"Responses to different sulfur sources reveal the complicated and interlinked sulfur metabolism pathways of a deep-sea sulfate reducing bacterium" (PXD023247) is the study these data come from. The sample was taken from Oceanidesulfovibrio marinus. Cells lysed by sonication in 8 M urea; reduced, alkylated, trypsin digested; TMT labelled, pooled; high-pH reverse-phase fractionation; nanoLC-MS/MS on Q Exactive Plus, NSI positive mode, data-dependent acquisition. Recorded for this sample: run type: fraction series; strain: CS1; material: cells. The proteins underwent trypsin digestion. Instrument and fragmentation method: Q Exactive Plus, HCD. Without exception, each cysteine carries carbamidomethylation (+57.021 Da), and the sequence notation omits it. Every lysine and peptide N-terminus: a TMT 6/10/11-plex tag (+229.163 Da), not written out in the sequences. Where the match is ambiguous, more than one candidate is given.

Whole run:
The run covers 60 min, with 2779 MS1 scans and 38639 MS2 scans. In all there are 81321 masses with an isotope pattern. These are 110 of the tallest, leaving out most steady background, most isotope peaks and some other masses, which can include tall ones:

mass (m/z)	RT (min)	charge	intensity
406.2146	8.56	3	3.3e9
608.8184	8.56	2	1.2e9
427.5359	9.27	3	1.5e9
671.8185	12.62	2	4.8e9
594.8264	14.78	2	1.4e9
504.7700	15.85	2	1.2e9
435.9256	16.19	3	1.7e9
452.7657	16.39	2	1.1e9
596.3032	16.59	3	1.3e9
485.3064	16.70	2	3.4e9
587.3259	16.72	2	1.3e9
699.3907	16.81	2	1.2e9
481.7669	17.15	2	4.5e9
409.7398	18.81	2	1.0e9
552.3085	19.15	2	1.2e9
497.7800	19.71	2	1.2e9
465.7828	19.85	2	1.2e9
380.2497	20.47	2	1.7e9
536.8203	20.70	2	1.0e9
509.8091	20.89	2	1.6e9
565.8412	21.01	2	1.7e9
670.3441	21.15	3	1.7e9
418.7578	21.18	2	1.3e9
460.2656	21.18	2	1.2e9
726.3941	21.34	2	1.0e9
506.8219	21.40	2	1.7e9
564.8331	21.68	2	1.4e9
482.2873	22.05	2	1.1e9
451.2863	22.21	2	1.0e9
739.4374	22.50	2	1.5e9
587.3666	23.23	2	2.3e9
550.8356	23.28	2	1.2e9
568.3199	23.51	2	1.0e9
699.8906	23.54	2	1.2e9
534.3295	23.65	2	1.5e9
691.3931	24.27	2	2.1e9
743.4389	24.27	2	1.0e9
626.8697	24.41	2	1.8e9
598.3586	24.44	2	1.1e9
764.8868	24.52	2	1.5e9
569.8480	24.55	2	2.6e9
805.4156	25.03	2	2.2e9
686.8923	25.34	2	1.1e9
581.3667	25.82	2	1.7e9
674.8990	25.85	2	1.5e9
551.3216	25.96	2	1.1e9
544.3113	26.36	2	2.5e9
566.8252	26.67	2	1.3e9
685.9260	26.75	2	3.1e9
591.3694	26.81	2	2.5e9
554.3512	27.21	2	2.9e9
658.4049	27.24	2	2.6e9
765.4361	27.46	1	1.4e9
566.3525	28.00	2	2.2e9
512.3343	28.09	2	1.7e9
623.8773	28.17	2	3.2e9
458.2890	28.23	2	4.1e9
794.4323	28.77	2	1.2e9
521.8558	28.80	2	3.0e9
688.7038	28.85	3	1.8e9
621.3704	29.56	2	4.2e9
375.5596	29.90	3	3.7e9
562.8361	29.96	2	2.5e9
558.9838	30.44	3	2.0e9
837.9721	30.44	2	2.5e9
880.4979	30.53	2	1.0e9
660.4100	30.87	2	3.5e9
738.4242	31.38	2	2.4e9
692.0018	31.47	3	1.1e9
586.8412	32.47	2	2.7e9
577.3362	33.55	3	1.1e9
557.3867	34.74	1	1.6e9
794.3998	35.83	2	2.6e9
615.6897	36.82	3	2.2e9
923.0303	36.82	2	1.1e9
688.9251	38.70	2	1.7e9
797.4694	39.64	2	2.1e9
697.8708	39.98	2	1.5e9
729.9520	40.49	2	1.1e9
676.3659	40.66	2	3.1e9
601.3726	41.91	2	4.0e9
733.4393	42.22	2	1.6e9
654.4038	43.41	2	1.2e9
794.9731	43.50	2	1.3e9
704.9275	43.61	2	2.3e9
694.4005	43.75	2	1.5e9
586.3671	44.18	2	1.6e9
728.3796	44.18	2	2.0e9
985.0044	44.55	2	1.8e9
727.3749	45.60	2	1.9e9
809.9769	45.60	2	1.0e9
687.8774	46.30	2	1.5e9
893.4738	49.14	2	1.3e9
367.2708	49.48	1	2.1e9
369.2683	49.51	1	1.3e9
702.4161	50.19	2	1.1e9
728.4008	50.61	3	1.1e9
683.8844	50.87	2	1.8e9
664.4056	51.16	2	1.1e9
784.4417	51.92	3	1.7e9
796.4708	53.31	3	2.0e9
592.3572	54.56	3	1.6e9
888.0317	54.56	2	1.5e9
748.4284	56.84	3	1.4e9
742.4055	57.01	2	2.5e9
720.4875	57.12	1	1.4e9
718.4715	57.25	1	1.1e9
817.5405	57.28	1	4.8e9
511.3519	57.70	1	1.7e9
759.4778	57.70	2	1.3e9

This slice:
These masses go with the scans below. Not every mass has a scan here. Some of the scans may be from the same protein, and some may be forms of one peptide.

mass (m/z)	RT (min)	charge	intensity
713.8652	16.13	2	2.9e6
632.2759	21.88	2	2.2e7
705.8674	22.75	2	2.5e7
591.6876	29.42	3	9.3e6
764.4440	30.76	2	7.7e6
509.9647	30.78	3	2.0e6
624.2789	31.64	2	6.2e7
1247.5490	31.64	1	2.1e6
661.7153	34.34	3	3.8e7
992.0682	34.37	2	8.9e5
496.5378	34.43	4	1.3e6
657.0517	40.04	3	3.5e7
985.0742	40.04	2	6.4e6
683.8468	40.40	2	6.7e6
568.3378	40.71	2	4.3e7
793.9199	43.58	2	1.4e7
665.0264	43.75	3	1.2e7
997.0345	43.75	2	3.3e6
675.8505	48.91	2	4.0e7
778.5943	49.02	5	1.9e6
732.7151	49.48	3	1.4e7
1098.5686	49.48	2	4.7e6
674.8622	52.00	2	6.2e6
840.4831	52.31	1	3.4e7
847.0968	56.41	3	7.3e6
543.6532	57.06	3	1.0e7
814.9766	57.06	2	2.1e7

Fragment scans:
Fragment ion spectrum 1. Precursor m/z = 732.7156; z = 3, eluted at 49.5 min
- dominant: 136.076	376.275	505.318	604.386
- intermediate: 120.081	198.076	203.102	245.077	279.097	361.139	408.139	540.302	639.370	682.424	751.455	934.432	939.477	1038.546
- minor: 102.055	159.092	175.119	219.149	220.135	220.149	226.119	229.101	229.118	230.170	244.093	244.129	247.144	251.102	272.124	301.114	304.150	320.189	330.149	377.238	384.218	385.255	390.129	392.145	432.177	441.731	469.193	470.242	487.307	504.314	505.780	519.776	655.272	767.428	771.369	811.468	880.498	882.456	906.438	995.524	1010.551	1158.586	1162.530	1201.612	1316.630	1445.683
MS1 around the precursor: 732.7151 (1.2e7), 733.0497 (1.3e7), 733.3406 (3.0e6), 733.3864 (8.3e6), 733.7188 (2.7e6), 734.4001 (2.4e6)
Shortlist:
* FYVQDGVYDEFVEK (confident, 99%)
Explained peaks:
102.055 imm. E
120.081 imm. F
136.076 imm. Y
219.149 int. FV-CO
229.118 int. VE
230.170 tag ion
244.093 int. QD
245.077 int. DE
247.144 int. FV
251.102 int. YD-CO
272.124 int. DGV
279.097 int. YD
301.114 int. QDG
376.275 y1
377.238 b1
390.129 int. YDE-H2O
392.145 int. DEF
408.139 int. YDE
487.307 y2-H2O
505.318 y2
540.302 b2
604.386 y3
639.370 b3
751.455 y4
767.428 b4
880.498 y5
882.456 b5
939.477 b6
995.524 y6
1010.551 a7
1038.546 b7
1158.586 y7
1201.612 b8
1316.630 b9
1445.683 b10

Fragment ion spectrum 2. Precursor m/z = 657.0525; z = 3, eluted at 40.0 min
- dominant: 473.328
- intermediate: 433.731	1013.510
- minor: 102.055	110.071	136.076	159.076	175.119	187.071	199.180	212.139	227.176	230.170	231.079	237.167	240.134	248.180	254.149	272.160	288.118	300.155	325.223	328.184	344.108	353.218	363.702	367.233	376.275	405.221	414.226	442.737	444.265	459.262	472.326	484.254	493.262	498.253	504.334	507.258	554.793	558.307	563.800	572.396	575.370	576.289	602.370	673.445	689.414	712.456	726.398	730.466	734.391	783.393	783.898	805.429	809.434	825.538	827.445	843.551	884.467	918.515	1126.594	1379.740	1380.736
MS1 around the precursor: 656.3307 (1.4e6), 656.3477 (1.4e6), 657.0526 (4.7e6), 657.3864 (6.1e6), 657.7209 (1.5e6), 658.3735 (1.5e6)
Shortlist:
* VDNPATGEIIGTVPK (confident, 99%)
Explained peaks:
102.055 imm. E
159.076 int. TG
187.071 int. GE
199.180 int. II-CO
227.176 int. II
230.170 tag ion
237.167 y2++
254.149 int. IGT-H2O
272.160 int. IGT
288.118 int. TGE
300.155 int. GEI
376.275 y1
444.265 b2
473.328 y2
558.307 b3
572.396 y3
673.445 y4
712.456 y5-H2O
726.398 b5
730.466 y5
809.434 b6-H2O
825.538 y6-H2O
827.445 b6
843.551 y6
884.467 b7
1013.510 b8
1126.594 b9
1379.740 b12-H2O
1380.736 b12-H2O isotope

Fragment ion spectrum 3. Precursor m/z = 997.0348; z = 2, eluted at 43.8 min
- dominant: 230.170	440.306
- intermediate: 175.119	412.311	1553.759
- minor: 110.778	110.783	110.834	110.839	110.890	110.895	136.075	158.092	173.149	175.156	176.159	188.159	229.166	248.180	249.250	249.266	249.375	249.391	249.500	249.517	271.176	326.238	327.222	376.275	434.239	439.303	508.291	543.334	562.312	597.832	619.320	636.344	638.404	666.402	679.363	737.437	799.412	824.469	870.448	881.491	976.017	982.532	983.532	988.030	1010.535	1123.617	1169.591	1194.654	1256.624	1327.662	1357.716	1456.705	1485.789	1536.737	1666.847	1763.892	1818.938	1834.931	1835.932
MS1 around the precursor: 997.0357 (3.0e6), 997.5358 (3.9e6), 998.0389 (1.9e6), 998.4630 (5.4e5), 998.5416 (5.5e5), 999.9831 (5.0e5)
Shortlist:
* PLPEASGEIAYGAGYLR (confident, 99%)
Explained peaks:
136.075 imm. Y
158.092 y1-NH3
175.119 y1
230.170 tag ion
271.176 y2-NH3
327.222 b1
412.311 a2
434.239 y3-NH3
440.306 b2
508.291 y4
619.320 y6-NH3
636.344 y6
638.404 a4
666.402 b4
737.437 b5
799.412 y7
824.469 b6
870.448 y8
881.491 b7
983.532 y9
988.030 precursor-H2O++
1010.535 b8
1123.617 b9
1169.591 y11
1194.654 b10
1256.624 y12
1327.662 y13
1357.716 b11
1456.705 y14
1485.789 b13
1536.737 y15-NH3
1553.759 y15
1666.847 y16
1818.938 b16

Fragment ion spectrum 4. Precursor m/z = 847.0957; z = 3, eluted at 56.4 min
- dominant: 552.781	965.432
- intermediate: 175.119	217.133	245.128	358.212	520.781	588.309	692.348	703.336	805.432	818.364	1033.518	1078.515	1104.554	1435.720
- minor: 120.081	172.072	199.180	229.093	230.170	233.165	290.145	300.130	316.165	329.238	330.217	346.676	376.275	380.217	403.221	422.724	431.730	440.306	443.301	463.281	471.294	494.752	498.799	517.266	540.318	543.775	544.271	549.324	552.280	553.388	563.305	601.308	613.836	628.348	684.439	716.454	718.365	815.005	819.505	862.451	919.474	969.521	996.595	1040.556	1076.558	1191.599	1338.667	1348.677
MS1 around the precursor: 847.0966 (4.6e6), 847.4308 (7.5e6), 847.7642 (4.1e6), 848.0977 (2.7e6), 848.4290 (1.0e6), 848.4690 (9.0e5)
Shortlist:
* VSM(ox)ELGGNAPFLIFDDANLDR (confident, 99%)
Explained peaks:
120.081 imm. F
172.072 int. GN
175.119 y1
217.133 int. PF-CO
229.093 int. GGN
230.170 tag ion
245.128 int. PF
290.145 y2
300.130 int. GGNA
316.165 int. APF
329.238 b1
358.212 int. PFL
471.294 int. PFLI
563.305 b3
588.309 y5
628.348 b4-CH4SO
692.348 b4
703.336 y6
718.365 y12++
805.432 b5
818.364 y7
862.451 b6
919.474 b7
965.432 y8
969.521 b8-CH4SO
1033.518 b8
1040.556 b9-CH4SO
1076.558 a9
1078.515 y9
1104.554 b9
1191.599 y10
1338.667 y11
1348.677 b11
1435.720 y12

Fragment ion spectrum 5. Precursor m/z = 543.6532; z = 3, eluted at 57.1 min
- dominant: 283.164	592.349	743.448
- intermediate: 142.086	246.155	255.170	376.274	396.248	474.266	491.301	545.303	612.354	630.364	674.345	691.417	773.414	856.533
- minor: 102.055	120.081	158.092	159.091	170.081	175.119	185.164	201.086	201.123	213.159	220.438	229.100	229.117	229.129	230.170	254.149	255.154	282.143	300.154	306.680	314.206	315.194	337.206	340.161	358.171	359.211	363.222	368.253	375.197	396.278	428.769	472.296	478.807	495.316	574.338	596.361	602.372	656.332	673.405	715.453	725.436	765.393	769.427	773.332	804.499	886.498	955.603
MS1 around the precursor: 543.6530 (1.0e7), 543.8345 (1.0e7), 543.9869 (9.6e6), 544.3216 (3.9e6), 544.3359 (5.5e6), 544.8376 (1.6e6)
Shortlist:
* EIASLIVEAVEAR (confident, 99%)
Explained peaks:
102.055 imm. E
158.092 y1-NH3
175.119 y1
229.129 y2-NH3
230.170 tag ion
246.155 y2
282.143 int. VEA-H2O
300.154 int. VEA
314.206 int. SLI
358.171 y3-NH3
359.211 b1
375.197 y3
472.296 b2
474.266 y4
545.303 y5
602.372 a4
612.354 b4-H2O
630.364 b4
656.332 y6-H2O
674.345 y6
715.453 a5
725.436 b5-H2O
743.448 b5
773.414 y7
856.533 b6
886.498 y8
955.603 b7

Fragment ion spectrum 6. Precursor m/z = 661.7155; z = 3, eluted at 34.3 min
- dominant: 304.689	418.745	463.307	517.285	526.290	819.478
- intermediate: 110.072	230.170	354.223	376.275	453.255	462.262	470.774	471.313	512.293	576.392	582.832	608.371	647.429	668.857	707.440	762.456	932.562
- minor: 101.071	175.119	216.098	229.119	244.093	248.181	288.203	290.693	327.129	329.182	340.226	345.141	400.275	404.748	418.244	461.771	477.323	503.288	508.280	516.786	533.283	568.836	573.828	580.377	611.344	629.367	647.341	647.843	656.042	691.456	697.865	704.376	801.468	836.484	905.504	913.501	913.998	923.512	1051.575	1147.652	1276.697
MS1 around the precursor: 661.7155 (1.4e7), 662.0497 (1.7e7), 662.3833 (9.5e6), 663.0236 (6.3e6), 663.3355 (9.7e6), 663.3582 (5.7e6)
Shortlist:
* AVAHVESQIGDALSK (confident, 99%)
Explained peaks:
101.071 imm. Q
110.072 imm. H
216.098 int. SQ
229.119 int. VE
230.170 tag ion
244.093 int. GDA
304.689 b4++
327.129 int. ESQ-H2O
329.182 int. SQI
345.141 int. ESQ
354.223 b5++
376.275 y1
400.275 b2
418.745 b6++
453.255 b7-H2O++
462.262 b7++
463.307 y2
471.313 b3
517.285 b8-H2O++
526.290 b8++
573.828 b9-H2O++
576.392 y3
580.377 a4
582.832 b9++
608.371 b4
611.344 b10++
647.429 y4
656.042 precursor-NH3+++
668.857 b11++
704.376 b12++
707.440 b5
762.456 y5
801.468 y6-H2O
819.478 y6
836.484 b6
905.504 b7-H2O
923.512 b7
932.562 y7
1051.575 b8
1147.652 y9
1276.697 y10

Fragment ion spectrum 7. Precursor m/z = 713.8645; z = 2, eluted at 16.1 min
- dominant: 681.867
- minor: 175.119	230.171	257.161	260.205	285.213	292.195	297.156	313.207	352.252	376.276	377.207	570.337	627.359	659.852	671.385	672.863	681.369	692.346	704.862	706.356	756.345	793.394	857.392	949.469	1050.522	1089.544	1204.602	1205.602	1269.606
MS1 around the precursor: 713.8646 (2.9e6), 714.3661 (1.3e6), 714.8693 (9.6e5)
Shortlist:
* M(ox)TYDTPAQVR (confident, 99%)
Explained peaks:
175.119 y1
230.171 tag ion
257.161 y2-NH3
377.207 b1
570.337 y5
671.385 y6
681.867 precursor-CH4SO++
692.346 b4-CH4SO
704.862 precursor-H2O++
756.345 b4
793.394 b5-CH4SO
857.392 b5
949.469 y8
1050.522 y9
1089.544 b8-CH4SO

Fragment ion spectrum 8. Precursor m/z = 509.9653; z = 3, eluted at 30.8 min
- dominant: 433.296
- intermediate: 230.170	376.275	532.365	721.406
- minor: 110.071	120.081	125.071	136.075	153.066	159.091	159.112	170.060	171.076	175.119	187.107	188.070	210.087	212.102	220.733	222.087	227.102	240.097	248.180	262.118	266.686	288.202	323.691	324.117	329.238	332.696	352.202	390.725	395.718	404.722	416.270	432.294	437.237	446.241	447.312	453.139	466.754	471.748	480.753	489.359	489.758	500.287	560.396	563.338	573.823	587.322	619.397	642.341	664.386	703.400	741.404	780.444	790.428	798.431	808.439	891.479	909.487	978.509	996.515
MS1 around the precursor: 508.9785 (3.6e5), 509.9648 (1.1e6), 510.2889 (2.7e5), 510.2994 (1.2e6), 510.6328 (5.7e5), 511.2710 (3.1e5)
Shortlist:
* VSFTGSTSVGK (confident, 99%)
Explained peaks:
120.081 imm. F
159.112 int. SV-CO
187.107 int. SV
230.170 tag ion
266.686 y3++
329.238 b1
376.275 y1
416.270 b2
433.296 y2
532.365 y3
563.338 b3
619.397 y4
664.386 b4
703.400 b5-H2O
721.406 b5
780.444 a6
790.428 b6-H2O
808.439 b6
891.479 b7-H2O
909.487 b7
978.509 b8-H2O
996.515 b8

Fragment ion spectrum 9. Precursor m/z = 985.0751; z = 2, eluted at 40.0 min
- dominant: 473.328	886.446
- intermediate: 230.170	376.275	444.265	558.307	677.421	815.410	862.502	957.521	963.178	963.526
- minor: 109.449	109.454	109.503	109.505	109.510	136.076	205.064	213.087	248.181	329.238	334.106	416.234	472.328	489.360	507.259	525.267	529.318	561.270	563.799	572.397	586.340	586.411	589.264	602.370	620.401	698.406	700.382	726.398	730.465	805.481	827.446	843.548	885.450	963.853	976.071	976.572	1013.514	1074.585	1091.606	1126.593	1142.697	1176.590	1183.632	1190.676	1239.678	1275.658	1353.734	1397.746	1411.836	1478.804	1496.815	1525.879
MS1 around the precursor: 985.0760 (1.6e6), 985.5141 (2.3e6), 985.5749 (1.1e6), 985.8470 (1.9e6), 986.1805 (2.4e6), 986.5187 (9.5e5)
Same neutral mass as scan 2, in a different charge state and at about the same time. Recurring here: that scan's b6, b8, b9, y1, y2, y3, y5 and y6.
Shortlist:
* VDNPATGEIIGTVPK (confident, 99%)
Explained peaks:
230.170 tag ion
329.238 b1
376.275 y1
444.265 b2
473.328 y2
558.307 b3
572.397 y3
698.406 a5
726.398 b5
730.465 y5
827.446 b6
843.548 y6
976.071 precursor-H2O++
976.572 precursor-H2O++ isotope
1013.514 b8
1126.593 b9
1142.697 y9
1239.678 b10
1397.746 b12
1411.836 y12
1478.804 b13-H2O
1496.815 b13
1525.879 y13

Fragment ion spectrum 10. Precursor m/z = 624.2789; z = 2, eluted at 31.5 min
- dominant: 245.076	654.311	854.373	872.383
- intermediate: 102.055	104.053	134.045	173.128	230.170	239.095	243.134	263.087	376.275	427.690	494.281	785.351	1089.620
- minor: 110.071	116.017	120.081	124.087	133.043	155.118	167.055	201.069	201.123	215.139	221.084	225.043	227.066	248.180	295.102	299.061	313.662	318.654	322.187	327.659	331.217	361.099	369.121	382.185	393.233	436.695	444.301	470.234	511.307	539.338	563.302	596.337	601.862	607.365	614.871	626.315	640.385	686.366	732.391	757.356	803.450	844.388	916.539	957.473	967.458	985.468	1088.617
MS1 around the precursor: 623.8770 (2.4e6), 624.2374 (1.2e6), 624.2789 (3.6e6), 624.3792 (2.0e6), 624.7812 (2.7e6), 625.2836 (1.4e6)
Shortlist:
* YTCMSLED (confident, 99%)
Explained peaks:
102.055 imm. E
104.053 imm. M
133.043 imm. C(cam)
134.045 y1
173.128 int. SL-CO
201.123 int. SL
215.139 int. LE-CO
230.170 tag ion
243.134 int. LE
245.076 y2-H2O
263.087 y2
393.233 b1
494.281 b2
626.315 a3
654.311 b3
757.356 a4
785.351 b4
844.388 a5
854.373 b5-H2O
872.383 b5
957.473 a6
967.458 b6-H2O
985.468 b6

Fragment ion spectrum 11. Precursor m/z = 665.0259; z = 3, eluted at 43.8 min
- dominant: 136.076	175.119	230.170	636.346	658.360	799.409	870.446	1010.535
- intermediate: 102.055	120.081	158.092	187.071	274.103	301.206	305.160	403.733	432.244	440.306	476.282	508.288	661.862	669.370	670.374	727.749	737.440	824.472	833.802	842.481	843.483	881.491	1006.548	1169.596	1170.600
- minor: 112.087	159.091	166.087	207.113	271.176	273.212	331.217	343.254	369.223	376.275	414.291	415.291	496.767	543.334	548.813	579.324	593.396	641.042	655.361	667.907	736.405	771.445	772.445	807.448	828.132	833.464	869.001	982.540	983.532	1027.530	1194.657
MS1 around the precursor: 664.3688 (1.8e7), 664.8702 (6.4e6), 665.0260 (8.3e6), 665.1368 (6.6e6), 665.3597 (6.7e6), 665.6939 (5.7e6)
Same neutral mass as scan 3, at another charge and at about the same time. The peaks in common include that scan's b10, y1, y4, y6, y7, y8, y9 and y11.
Shortlist:
* PLPEASGEIAYGAGYLR (confident, 99%)
Explained peaks:
102.055 imm. E
112.087 imm. R-NH3
136.076 imm. Y
158.092 y1-NH3
175.119 y1
187.071 int. GE
230.170 tag ion
271.176 y2-NH3
274.103 int. SGE
440.306 b2
508.288 y4
579.324 y5
636.346 y6
737.440 b5
799.409 y7
824.472 b6
870.446 y8
881.491 b7
982.540 a8
983.532 y9
1010.535 b8
1169.596 y11
1194.657 b10

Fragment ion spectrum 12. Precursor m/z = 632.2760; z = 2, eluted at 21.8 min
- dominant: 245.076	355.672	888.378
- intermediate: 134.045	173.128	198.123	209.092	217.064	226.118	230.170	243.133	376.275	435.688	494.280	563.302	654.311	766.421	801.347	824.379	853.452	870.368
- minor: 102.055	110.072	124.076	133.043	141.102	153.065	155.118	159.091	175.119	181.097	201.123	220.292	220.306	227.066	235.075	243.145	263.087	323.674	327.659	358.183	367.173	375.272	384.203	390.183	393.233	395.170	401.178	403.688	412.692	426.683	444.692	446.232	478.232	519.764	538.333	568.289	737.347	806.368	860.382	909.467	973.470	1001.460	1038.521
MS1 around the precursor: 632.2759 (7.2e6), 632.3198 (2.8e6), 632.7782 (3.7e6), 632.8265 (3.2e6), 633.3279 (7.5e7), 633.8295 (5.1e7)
Against scan 10, the neutral mass is about 15.99 Da heavier. The peaks in common include scan 10's b1, b2, b3, y1 and y2. Moved by the same mass: that scan's b4 to 801.347, b5 to 888.378, b6 to 1001.460.
Shortlist:
* YTCM(ox)SLED (confident, 99%)
Explained peaks:
102.055 imm. E
133.043 imm. C(cam)
134.045 y1
230.170 tag ion
245.076 y2-H2O
263.087 y2
393.233 b1
494.280 b2
654.311 b3
737.347 b4-CH4SO
801.347 b4
824.379 b5-CH4SO
860.382 a5
870.368 b5-H2O
888.378 b5
973.470 a6
1001.460 b6

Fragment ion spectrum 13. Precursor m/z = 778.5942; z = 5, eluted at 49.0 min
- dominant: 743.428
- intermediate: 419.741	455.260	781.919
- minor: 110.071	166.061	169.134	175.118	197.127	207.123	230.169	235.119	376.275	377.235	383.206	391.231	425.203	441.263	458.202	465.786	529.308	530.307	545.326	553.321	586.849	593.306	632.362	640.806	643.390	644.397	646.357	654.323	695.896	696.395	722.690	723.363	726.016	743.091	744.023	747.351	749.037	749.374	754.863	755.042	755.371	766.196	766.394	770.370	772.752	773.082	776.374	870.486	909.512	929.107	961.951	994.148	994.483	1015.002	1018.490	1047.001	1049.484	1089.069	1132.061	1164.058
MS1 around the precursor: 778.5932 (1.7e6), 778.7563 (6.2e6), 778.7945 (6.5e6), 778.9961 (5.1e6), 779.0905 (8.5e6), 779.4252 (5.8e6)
Shortlist:
* FPAVHGAPVWVGDPHGLGIEDLDRPDFGDAVTM(ox)R (confident, 99%)
Explained peaks:
110.071 imm. H
169.134 int. PV-CO
175.118 y1
197.127 int. PV
207.123 int. PH-CO
230.169 tag ion
235.119 int. PH
377.235 b1
383.206 int. PVW
391.231 b5++
419.741 b6++
455.260 b7++
458.202 int. WVGD
529.308 y5-CH4SO
545.326 b3
553.321 b9++
593.306 y5
640.806 y11++
644.397 b4
646.357 b10++
654.323 int. PVWVGD
695.896 b11++
696.395 b11++ isotope
744.023 y20+++
747.351 y7-H2O
754.863 y13++
776.374 y21+++
781.919 b13++
909.512 b7
961.951 y17++
994.148 y27+++
994.483 y27+++ isotope
1015.002 y19-CH4SO++
1018.490 y18++
1047.001 y19++
1132.061 y21-CH4SO++
1164.058 y21++

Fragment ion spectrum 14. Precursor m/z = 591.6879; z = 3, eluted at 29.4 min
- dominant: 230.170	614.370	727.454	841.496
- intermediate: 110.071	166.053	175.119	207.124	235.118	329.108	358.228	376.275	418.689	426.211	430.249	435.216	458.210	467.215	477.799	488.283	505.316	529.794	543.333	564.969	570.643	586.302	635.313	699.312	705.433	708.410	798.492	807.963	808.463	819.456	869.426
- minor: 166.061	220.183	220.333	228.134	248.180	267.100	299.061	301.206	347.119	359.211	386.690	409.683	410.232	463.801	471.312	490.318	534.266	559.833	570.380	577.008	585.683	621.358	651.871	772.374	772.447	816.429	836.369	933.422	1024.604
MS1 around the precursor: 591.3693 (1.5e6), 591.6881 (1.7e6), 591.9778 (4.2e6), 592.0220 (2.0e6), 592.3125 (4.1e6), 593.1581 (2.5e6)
Shortlist:
* QIVLDRPTMNK (confident, 99%)
Explained peaks:
230.170 tag ion
358.228 b1
376.275 y1
410.232 y5++
471.312 b2
477.799 b6++
488.283 y6++
490.318 y2
570.380 b3
585.683 precursor-H2O+++
621.358 y3
651.871 y9++
708.410 y10++
798.492 b5
819.456 y5
Probably mixed in: EAIALNPHTEM(ox)FR, charge 3, m/z 591.98; its peaks: y1 175.119, b2 430.249, b3 543.333, b4 614.370, y5 699.312, b5 727.454, y6 836.369, b6 841.496, y7 933.422

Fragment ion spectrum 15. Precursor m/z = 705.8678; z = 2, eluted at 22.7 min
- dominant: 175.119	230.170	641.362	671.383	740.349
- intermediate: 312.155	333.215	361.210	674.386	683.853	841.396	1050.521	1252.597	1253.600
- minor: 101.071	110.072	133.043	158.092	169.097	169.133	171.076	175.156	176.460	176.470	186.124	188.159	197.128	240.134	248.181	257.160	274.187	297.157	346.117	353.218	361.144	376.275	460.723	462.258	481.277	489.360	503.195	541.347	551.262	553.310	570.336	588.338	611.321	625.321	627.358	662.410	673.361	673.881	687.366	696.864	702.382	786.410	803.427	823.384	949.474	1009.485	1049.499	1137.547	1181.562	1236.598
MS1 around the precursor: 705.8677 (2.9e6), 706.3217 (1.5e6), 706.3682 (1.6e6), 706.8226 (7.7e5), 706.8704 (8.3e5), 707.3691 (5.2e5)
Compared with scan 7, the neutral mass is about 15.99 Da lighter. Shared peaks include scan 7's y1, y5, y6, y8 and y9. Shifted by that mass: scan 7's b1 to 361.210, b4 to 740.349, b5 to 841.396.
Shortlist:
* MTYDTPAQVR (confident, 99%)
Explained peaks:
101.071 imm. Q
158.092 y1-NH3
169.097 int. PA
175.119 y1
230.170 tag ion
257.160 y2-NH3
274.187 y2
297.157 int. PAQ
333.215 a1
361.210 b1
462.258 b2
553.310 y5-NH3
570.336 y5
625.321 b3
671.383 y6
696.864 precursor-H2O++
740.349 b4
786.410 y7
823.384 b5-H2O
841.396 b5
949.474 y8
1009.485 b7
1050.521 y9
1137.547 b8

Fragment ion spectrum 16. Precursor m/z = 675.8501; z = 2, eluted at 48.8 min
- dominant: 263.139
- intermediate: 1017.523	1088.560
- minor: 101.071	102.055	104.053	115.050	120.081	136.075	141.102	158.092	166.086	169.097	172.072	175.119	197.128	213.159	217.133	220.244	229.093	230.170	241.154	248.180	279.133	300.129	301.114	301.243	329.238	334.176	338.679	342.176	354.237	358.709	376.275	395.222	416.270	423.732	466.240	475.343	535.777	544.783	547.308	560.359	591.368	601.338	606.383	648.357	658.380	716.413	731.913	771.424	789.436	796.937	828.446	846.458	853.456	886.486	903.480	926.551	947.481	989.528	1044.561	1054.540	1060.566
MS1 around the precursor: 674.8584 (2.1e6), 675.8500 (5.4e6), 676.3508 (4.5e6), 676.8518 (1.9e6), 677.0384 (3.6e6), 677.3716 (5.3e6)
Shortlist:
* VSMELGGNAPF (confident, 99%)
Explained peaks:
102.055 imm. E
104.053 imm. M
115.050 int. GG
120.081 imm. F
141.102 int. AP-CO
166.086 y1
169.097 int. AP
172.072 int. GN
229.093 int. GGN
230.170 tag ion
263.139 y2
300.129 int. GGNA
301.243 a1
329.238 b1
334.176 y3
342.176 int. LGGN
416.270 b2
547.308 b3
771.424 b5-H2O
789.436 b5
828.446 b6-H2O
846.458 b6
903.480 b7
989.528 a8
1017.523 b8
1060.566 a9
1088.560 b9

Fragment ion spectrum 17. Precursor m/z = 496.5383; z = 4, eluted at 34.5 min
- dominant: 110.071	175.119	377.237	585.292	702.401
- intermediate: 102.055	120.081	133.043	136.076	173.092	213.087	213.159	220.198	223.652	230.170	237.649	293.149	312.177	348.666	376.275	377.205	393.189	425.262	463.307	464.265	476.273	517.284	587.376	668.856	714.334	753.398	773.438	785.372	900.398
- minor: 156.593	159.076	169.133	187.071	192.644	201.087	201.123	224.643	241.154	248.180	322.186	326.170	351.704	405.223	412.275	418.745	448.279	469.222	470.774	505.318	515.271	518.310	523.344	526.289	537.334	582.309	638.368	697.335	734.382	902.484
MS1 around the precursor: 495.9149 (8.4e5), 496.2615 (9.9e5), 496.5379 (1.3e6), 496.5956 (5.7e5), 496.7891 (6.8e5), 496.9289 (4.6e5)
Same neutral mass as scan 6, at another charge and at about the same time. The peaks in common include scan 6's b6++, b8++, b11++, y1 and y2.
Shortlist:
* AVAHVESQIGDALSK (fairly confident, 90%)
Explained peaks:
102.055 imm. E
110.071 imm. H
230.170 tag ion
376.275 y1
418.745 b6++
463.307 y2
517.284 b8-H2O++
526.289 b8++
668.856 b11++
Probably mixed in: FPLDAECLHR, charge 3, m/z 496.26; its peaks: y1 175.119, y2 312.177, y3 425.262, y4 585.292, b3 587.376, b4 702.401, y5 714.334, b5 773.438, y6 785.372, y7 900.398, b6 902.484

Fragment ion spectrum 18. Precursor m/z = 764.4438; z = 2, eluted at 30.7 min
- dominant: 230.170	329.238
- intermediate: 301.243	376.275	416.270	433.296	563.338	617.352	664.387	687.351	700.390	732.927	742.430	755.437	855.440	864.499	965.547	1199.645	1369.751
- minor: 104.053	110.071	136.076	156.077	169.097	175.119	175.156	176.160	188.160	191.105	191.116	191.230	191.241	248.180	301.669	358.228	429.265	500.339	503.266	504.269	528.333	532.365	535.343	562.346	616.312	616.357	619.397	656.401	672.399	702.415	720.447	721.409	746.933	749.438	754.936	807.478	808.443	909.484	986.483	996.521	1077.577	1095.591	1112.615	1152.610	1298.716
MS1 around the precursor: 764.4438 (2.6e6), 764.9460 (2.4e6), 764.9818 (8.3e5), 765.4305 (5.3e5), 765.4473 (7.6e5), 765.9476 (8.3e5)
Same neutral mass as scan 8, in a different charge state and at about the same time. Recurring here: that scan's b5, b6, b7, b8, y1, y2, y3 and y4.
Shortlist:
* VSFTGSTSVGK (confident, 99%)
Explained peaks:
230.170 tag ion
301.243 a1
329.238 b1
376.275 y1
416.270 b2
433.296 y2
532.365 y3
535.343 a3
563.338 b3
619.397 y4
664.387 b4
720.447 y5
721.409 b5
755.437 precursor-H2O++
807.478 y6
808.443 b6
864.499 y7
909.484 b7
965.547 y8
996.521 b8
1077.577 b9-H2O
1095.591 b9
1112.615 y9
1152.610 b10
1199.645 y10

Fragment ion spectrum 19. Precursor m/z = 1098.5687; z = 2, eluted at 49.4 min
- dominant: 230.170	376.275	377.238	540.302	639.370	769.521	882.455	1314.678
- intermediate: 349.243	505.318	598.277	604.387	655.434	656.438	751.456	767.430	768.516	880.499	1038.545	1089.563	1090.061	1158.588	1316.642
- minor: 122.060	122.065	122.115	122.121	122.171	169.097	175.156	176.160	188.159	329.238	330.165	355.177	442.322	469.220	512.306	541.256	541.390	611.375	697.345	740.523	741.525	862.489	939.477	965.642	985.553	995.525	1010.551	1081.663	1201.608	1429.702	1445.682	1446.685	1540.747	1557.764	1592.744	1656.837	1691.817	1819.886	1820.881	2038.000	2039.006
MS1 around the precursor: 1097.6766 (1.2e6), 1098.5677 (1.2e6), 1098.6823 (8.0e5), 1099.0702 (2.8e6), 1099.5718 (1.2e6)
Same neutral mass as scan 1, in a different charge state and at about the same time. Recurring here: that scan's b10, y1, y2, y3, y4, y5, y6 and y7.
Shortlist:
* FYVQDGVYDEFVEK (confident, 99%)
Explained peaks:
230.170 tag ion
349.243 a1
376.275 y1
377.238 b1
505.318 y2
512.306 a2
540.302 b2
604.387 y3
611.375 a3
639.370 b3
751.456 y4
767.430 b4
862.489 y5-H2O
880.499 y5
882.455 b5
939.477 b6
995.525 y6
1010.551 a7
1038.545 b7
1089.563 precursor-H2O++
1090.061 precursor-NH3++
1158.588 y7
1201.608 b8
1314.678 y9
1316.642 b9
1429.702 y10
1445.682 b10
1446.685 b10 isotope
1540.747 y11-NH3
1557.764 y11
1592.744 b11
1656.837 y12
1691.817 b12
1819.886 y13
1820.881 y13 isotope

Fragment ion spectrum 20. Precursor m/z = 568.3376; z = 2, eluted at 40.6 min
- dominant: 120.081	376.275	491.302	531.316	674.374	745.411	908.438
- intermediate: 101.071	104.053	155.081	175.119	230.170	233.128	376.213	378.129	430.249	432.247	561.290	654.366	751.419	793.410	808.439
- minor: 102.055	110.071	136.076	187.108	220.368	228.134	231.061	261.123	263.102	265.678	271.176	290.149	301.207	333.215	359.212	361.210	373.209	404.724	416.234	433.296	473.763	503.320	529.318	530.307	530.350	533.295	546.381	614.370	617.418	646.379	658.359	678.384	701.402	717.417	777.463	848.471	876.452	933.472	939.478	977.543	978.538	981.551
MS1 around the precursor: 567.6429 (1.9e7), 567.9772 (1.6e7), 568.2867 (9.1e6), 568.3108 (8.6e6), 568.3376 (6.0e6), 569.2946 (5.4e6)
Shortlist:
* EAIASFLR (fairly confident, 90%)
Explained peaks:
102.055 imm. E
120.081 imm. F
175.119 y1
230.170 tag ion
271.176 y2-NH3
359.212 b1
430.249 b2
614.370 b4
701.402 b5
777.463 y7
848.471 b6

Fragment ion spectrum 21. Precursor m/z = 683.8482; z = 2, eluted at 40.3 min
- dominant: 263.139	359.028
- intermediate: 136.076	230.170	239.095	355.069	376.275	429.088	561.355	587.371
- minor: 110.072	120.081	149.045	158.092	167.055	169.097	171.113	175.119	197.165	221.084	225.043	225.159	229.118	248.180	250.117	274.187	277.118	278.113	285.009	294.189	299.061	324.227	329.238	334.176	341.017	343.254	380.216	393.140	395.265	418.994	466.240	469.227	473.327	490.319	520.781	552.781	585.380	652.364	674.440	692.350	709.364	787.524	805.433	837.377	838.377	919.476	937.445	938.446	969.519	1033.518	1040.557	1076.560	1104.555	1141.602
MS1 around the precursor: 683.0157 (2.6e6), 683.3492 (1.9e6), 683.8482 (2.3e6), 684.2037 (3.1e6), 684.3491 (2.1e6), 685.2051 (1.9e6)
Relative to scan 16, this peptide measures about 16.00 Da heavier. The peaks in common include that scan's b1, y2 and y3. Shifted by that mass: scan 16's b5 to 805.433, b7 to 919.476, b8 to 1033.518, b9 to 1104.555.
Shortlist:
* VSM(ox)ELGGNAPF (confident, 99%)
Explained peaks:
120.081 imm. F
230.170 tag ion
263.139 y2
329.238 b1
334.176 y3
692.350 b4
805.433 b5
919.476 b7
969.519 b8-CH4SO
1033.518 b8
1040.557 b9-CH4SO
1076.560 a9
1104.555 b9

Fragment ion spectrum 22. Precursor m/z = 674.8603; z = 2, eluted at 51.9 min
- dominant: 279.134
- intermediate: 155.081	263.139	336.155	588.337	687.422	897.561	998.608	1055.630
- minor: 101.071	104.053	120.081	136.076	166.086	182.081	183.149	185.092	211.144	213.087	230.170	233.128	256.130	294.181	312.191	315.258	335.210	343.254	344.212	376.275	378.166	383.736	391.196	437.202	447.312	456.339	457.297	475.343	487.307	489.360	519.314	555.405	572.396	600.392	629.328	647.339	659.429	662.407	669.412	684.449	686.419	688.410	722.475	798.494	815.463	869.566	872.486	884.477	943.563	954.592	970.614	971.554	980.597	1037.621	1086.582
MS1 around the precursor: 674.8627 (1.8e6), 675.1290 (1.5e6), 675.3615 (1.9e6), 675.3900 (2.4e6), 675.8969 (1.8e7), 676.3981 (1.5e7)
Shortlist:
* NLMVQGVDPF (confident, 99%)
Explained peaks:
101.071 imm. Q
104.053 imm. M
120.081 imm. F
166.086 y1
230.170 tag ion
263.139 y2
344.212 b1
378.166 y3
457.297 b2
588.337 b3
815.463 b5
872.486 b6
943.563 a7
971.554 b7
1086.582 b8

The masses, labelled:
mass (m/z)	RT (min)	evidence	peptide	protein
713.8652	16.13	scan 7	M(ox)TYDTPAQVR	Hydro-lyase (A0ABX6NFU8)
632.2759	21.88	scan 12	YTCM(ox)SLED	NAD-dependent succinate-semialdehyde dehydrogenase (A0ABX6NGP5)
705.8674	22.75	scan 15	MTYDTPAQVR	Hydro-lyase (A0ABX6NFU8)
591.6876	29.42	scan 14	QIVLDRPTMNK	Mechanosensitive ion channel family protein (A0ABX6NMJ6)
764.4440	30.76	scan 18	VSFTGSTSVGK	NAD-dependent succinate-semialdehyde dehydrogenase (A0ABX6NGP5)
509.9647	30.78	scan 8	VSFTGSTSVGK	NAD-dependent succinate-semialdehyde dehydrogenase (A0ABX6NGP5)
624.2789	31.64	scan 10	YTCMSLED	NAD-dependent succinate-semialdehyde dehydrogenase (A0ABX6NGP5)
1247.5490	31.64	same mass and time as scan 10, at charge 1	YTCMSLED	NAD-dependent succinate-semialdehyde dehydrogenase (A0ABX6NGP5)
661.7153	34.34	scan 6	AVAHVESQIGDALSK	NAD-dependent succinate-semialdehyde dehydrogenase (A0ABX6NGP5)
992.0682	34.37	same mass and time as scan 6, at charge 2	AVAHVESQIGDALSK	NAD-dependent succinate-semialdehyde dehydrogenase (A0ABX6NGP5)
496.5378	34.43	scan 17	AVAHVESQIGDALSK	NAD-dependent succinate-semialdehyde dehydrogenase (A0ABX6NGP5)
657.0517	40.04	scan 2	VDNPATGEIIGTVPK	NAD-dependent succinate-semialdehyde dehydrogenase (A0ABX6NGP5)
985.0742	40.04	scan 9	VDNPATGEIIGTVPK	NAD-dependent succinate-semialdehyde dehydrogenase (A0ABX6NGP5)
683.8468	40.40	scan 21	VSM(ox)ELGGNAPF	NAD-dependent succinate-semialdehyde dehydrogenase (A0ABX6NGP5)
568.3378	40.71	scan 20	EAIASFLR	Mechanosensitive ion channel family protein (A0ABX6NMJ6)
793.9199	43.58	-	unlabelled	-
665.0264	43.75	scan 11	PLPEASGEIAYGAGYLR	NAD-dependent succinate-semialdehyde dehydrogenase (A0ABX6NGP5)
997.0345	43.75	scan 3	PLPEASGEIAYGAGYLR	NAD-dependent succinate-semialdehyde dehydrogenase (A0ABX6NGP5)
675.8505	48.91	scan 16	VSMELGGNAPF	NAD-dependent succinate-semialdehyde dehydrogenase (A0ABX6NGP5)
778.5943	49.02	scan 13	FPAVHGAPVWVGDPHGLGIEDLDRPDFGDAVTM(ox)R	Hydro-lyase (A0ABX6NFU8)
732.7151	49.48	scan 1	FYVQDGVYDEFVEK	NAD-dependent succinate-semialdehyde dehydrogenase (A0ABX6NGP5)
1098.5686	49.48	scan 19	FYVQDGVYDEFVEK	NAD-dependent succinate-semialdehyde dehydrogenase (A0ABX6NGP5)
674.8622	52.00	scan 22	NLMVQGVDPF	Mechanosensitive ion channel family protein (A0ABX6NMJ6)
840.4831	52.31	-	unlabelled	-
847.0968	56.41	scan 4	VSM(ox)ELGGNAPFLIFDDANLDR	NAD-dependent succinate-semialdehyde dehydrogenase (A0ABX6NGP5)
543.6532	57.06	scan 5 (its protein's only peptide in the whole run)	EIASLIVEAVEAR	pgl (rests on one peptide)
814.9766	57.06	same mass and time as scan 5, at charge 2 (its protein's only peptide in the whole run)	EIASLIVEAVEAR	pgl (rests on one peptide)

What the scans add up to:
- Scans 1, 2, 3, 4, 6, 8, 9, 10, 11, 12, 16, 17, 18, 19 and 21: 8 peptides of NAD-dependent succinate-semialdehyde dehydrogenase (E8L03_12725, A0ABX6NGP5). These scans cover residues 30-44, 101-117, 229-239, 252-272, 295-308, 336-350 and 477-484 of its 484 residues.
- Scans 7, 13 and 15: 2 peptides of Hydro-lyase (E8L03_06735, A0ABX6NFU8). These scans cover residues 1-10 and 179-212 of its 262 residues.
- Scans 14, 20 and 22: 3 peptides of Mechanosensitive ion channel family protein (E8L03_19340, A0ABX6NMJ6). These scans cover residues 47-54, 302-311 and 601-611 of its 697 residues.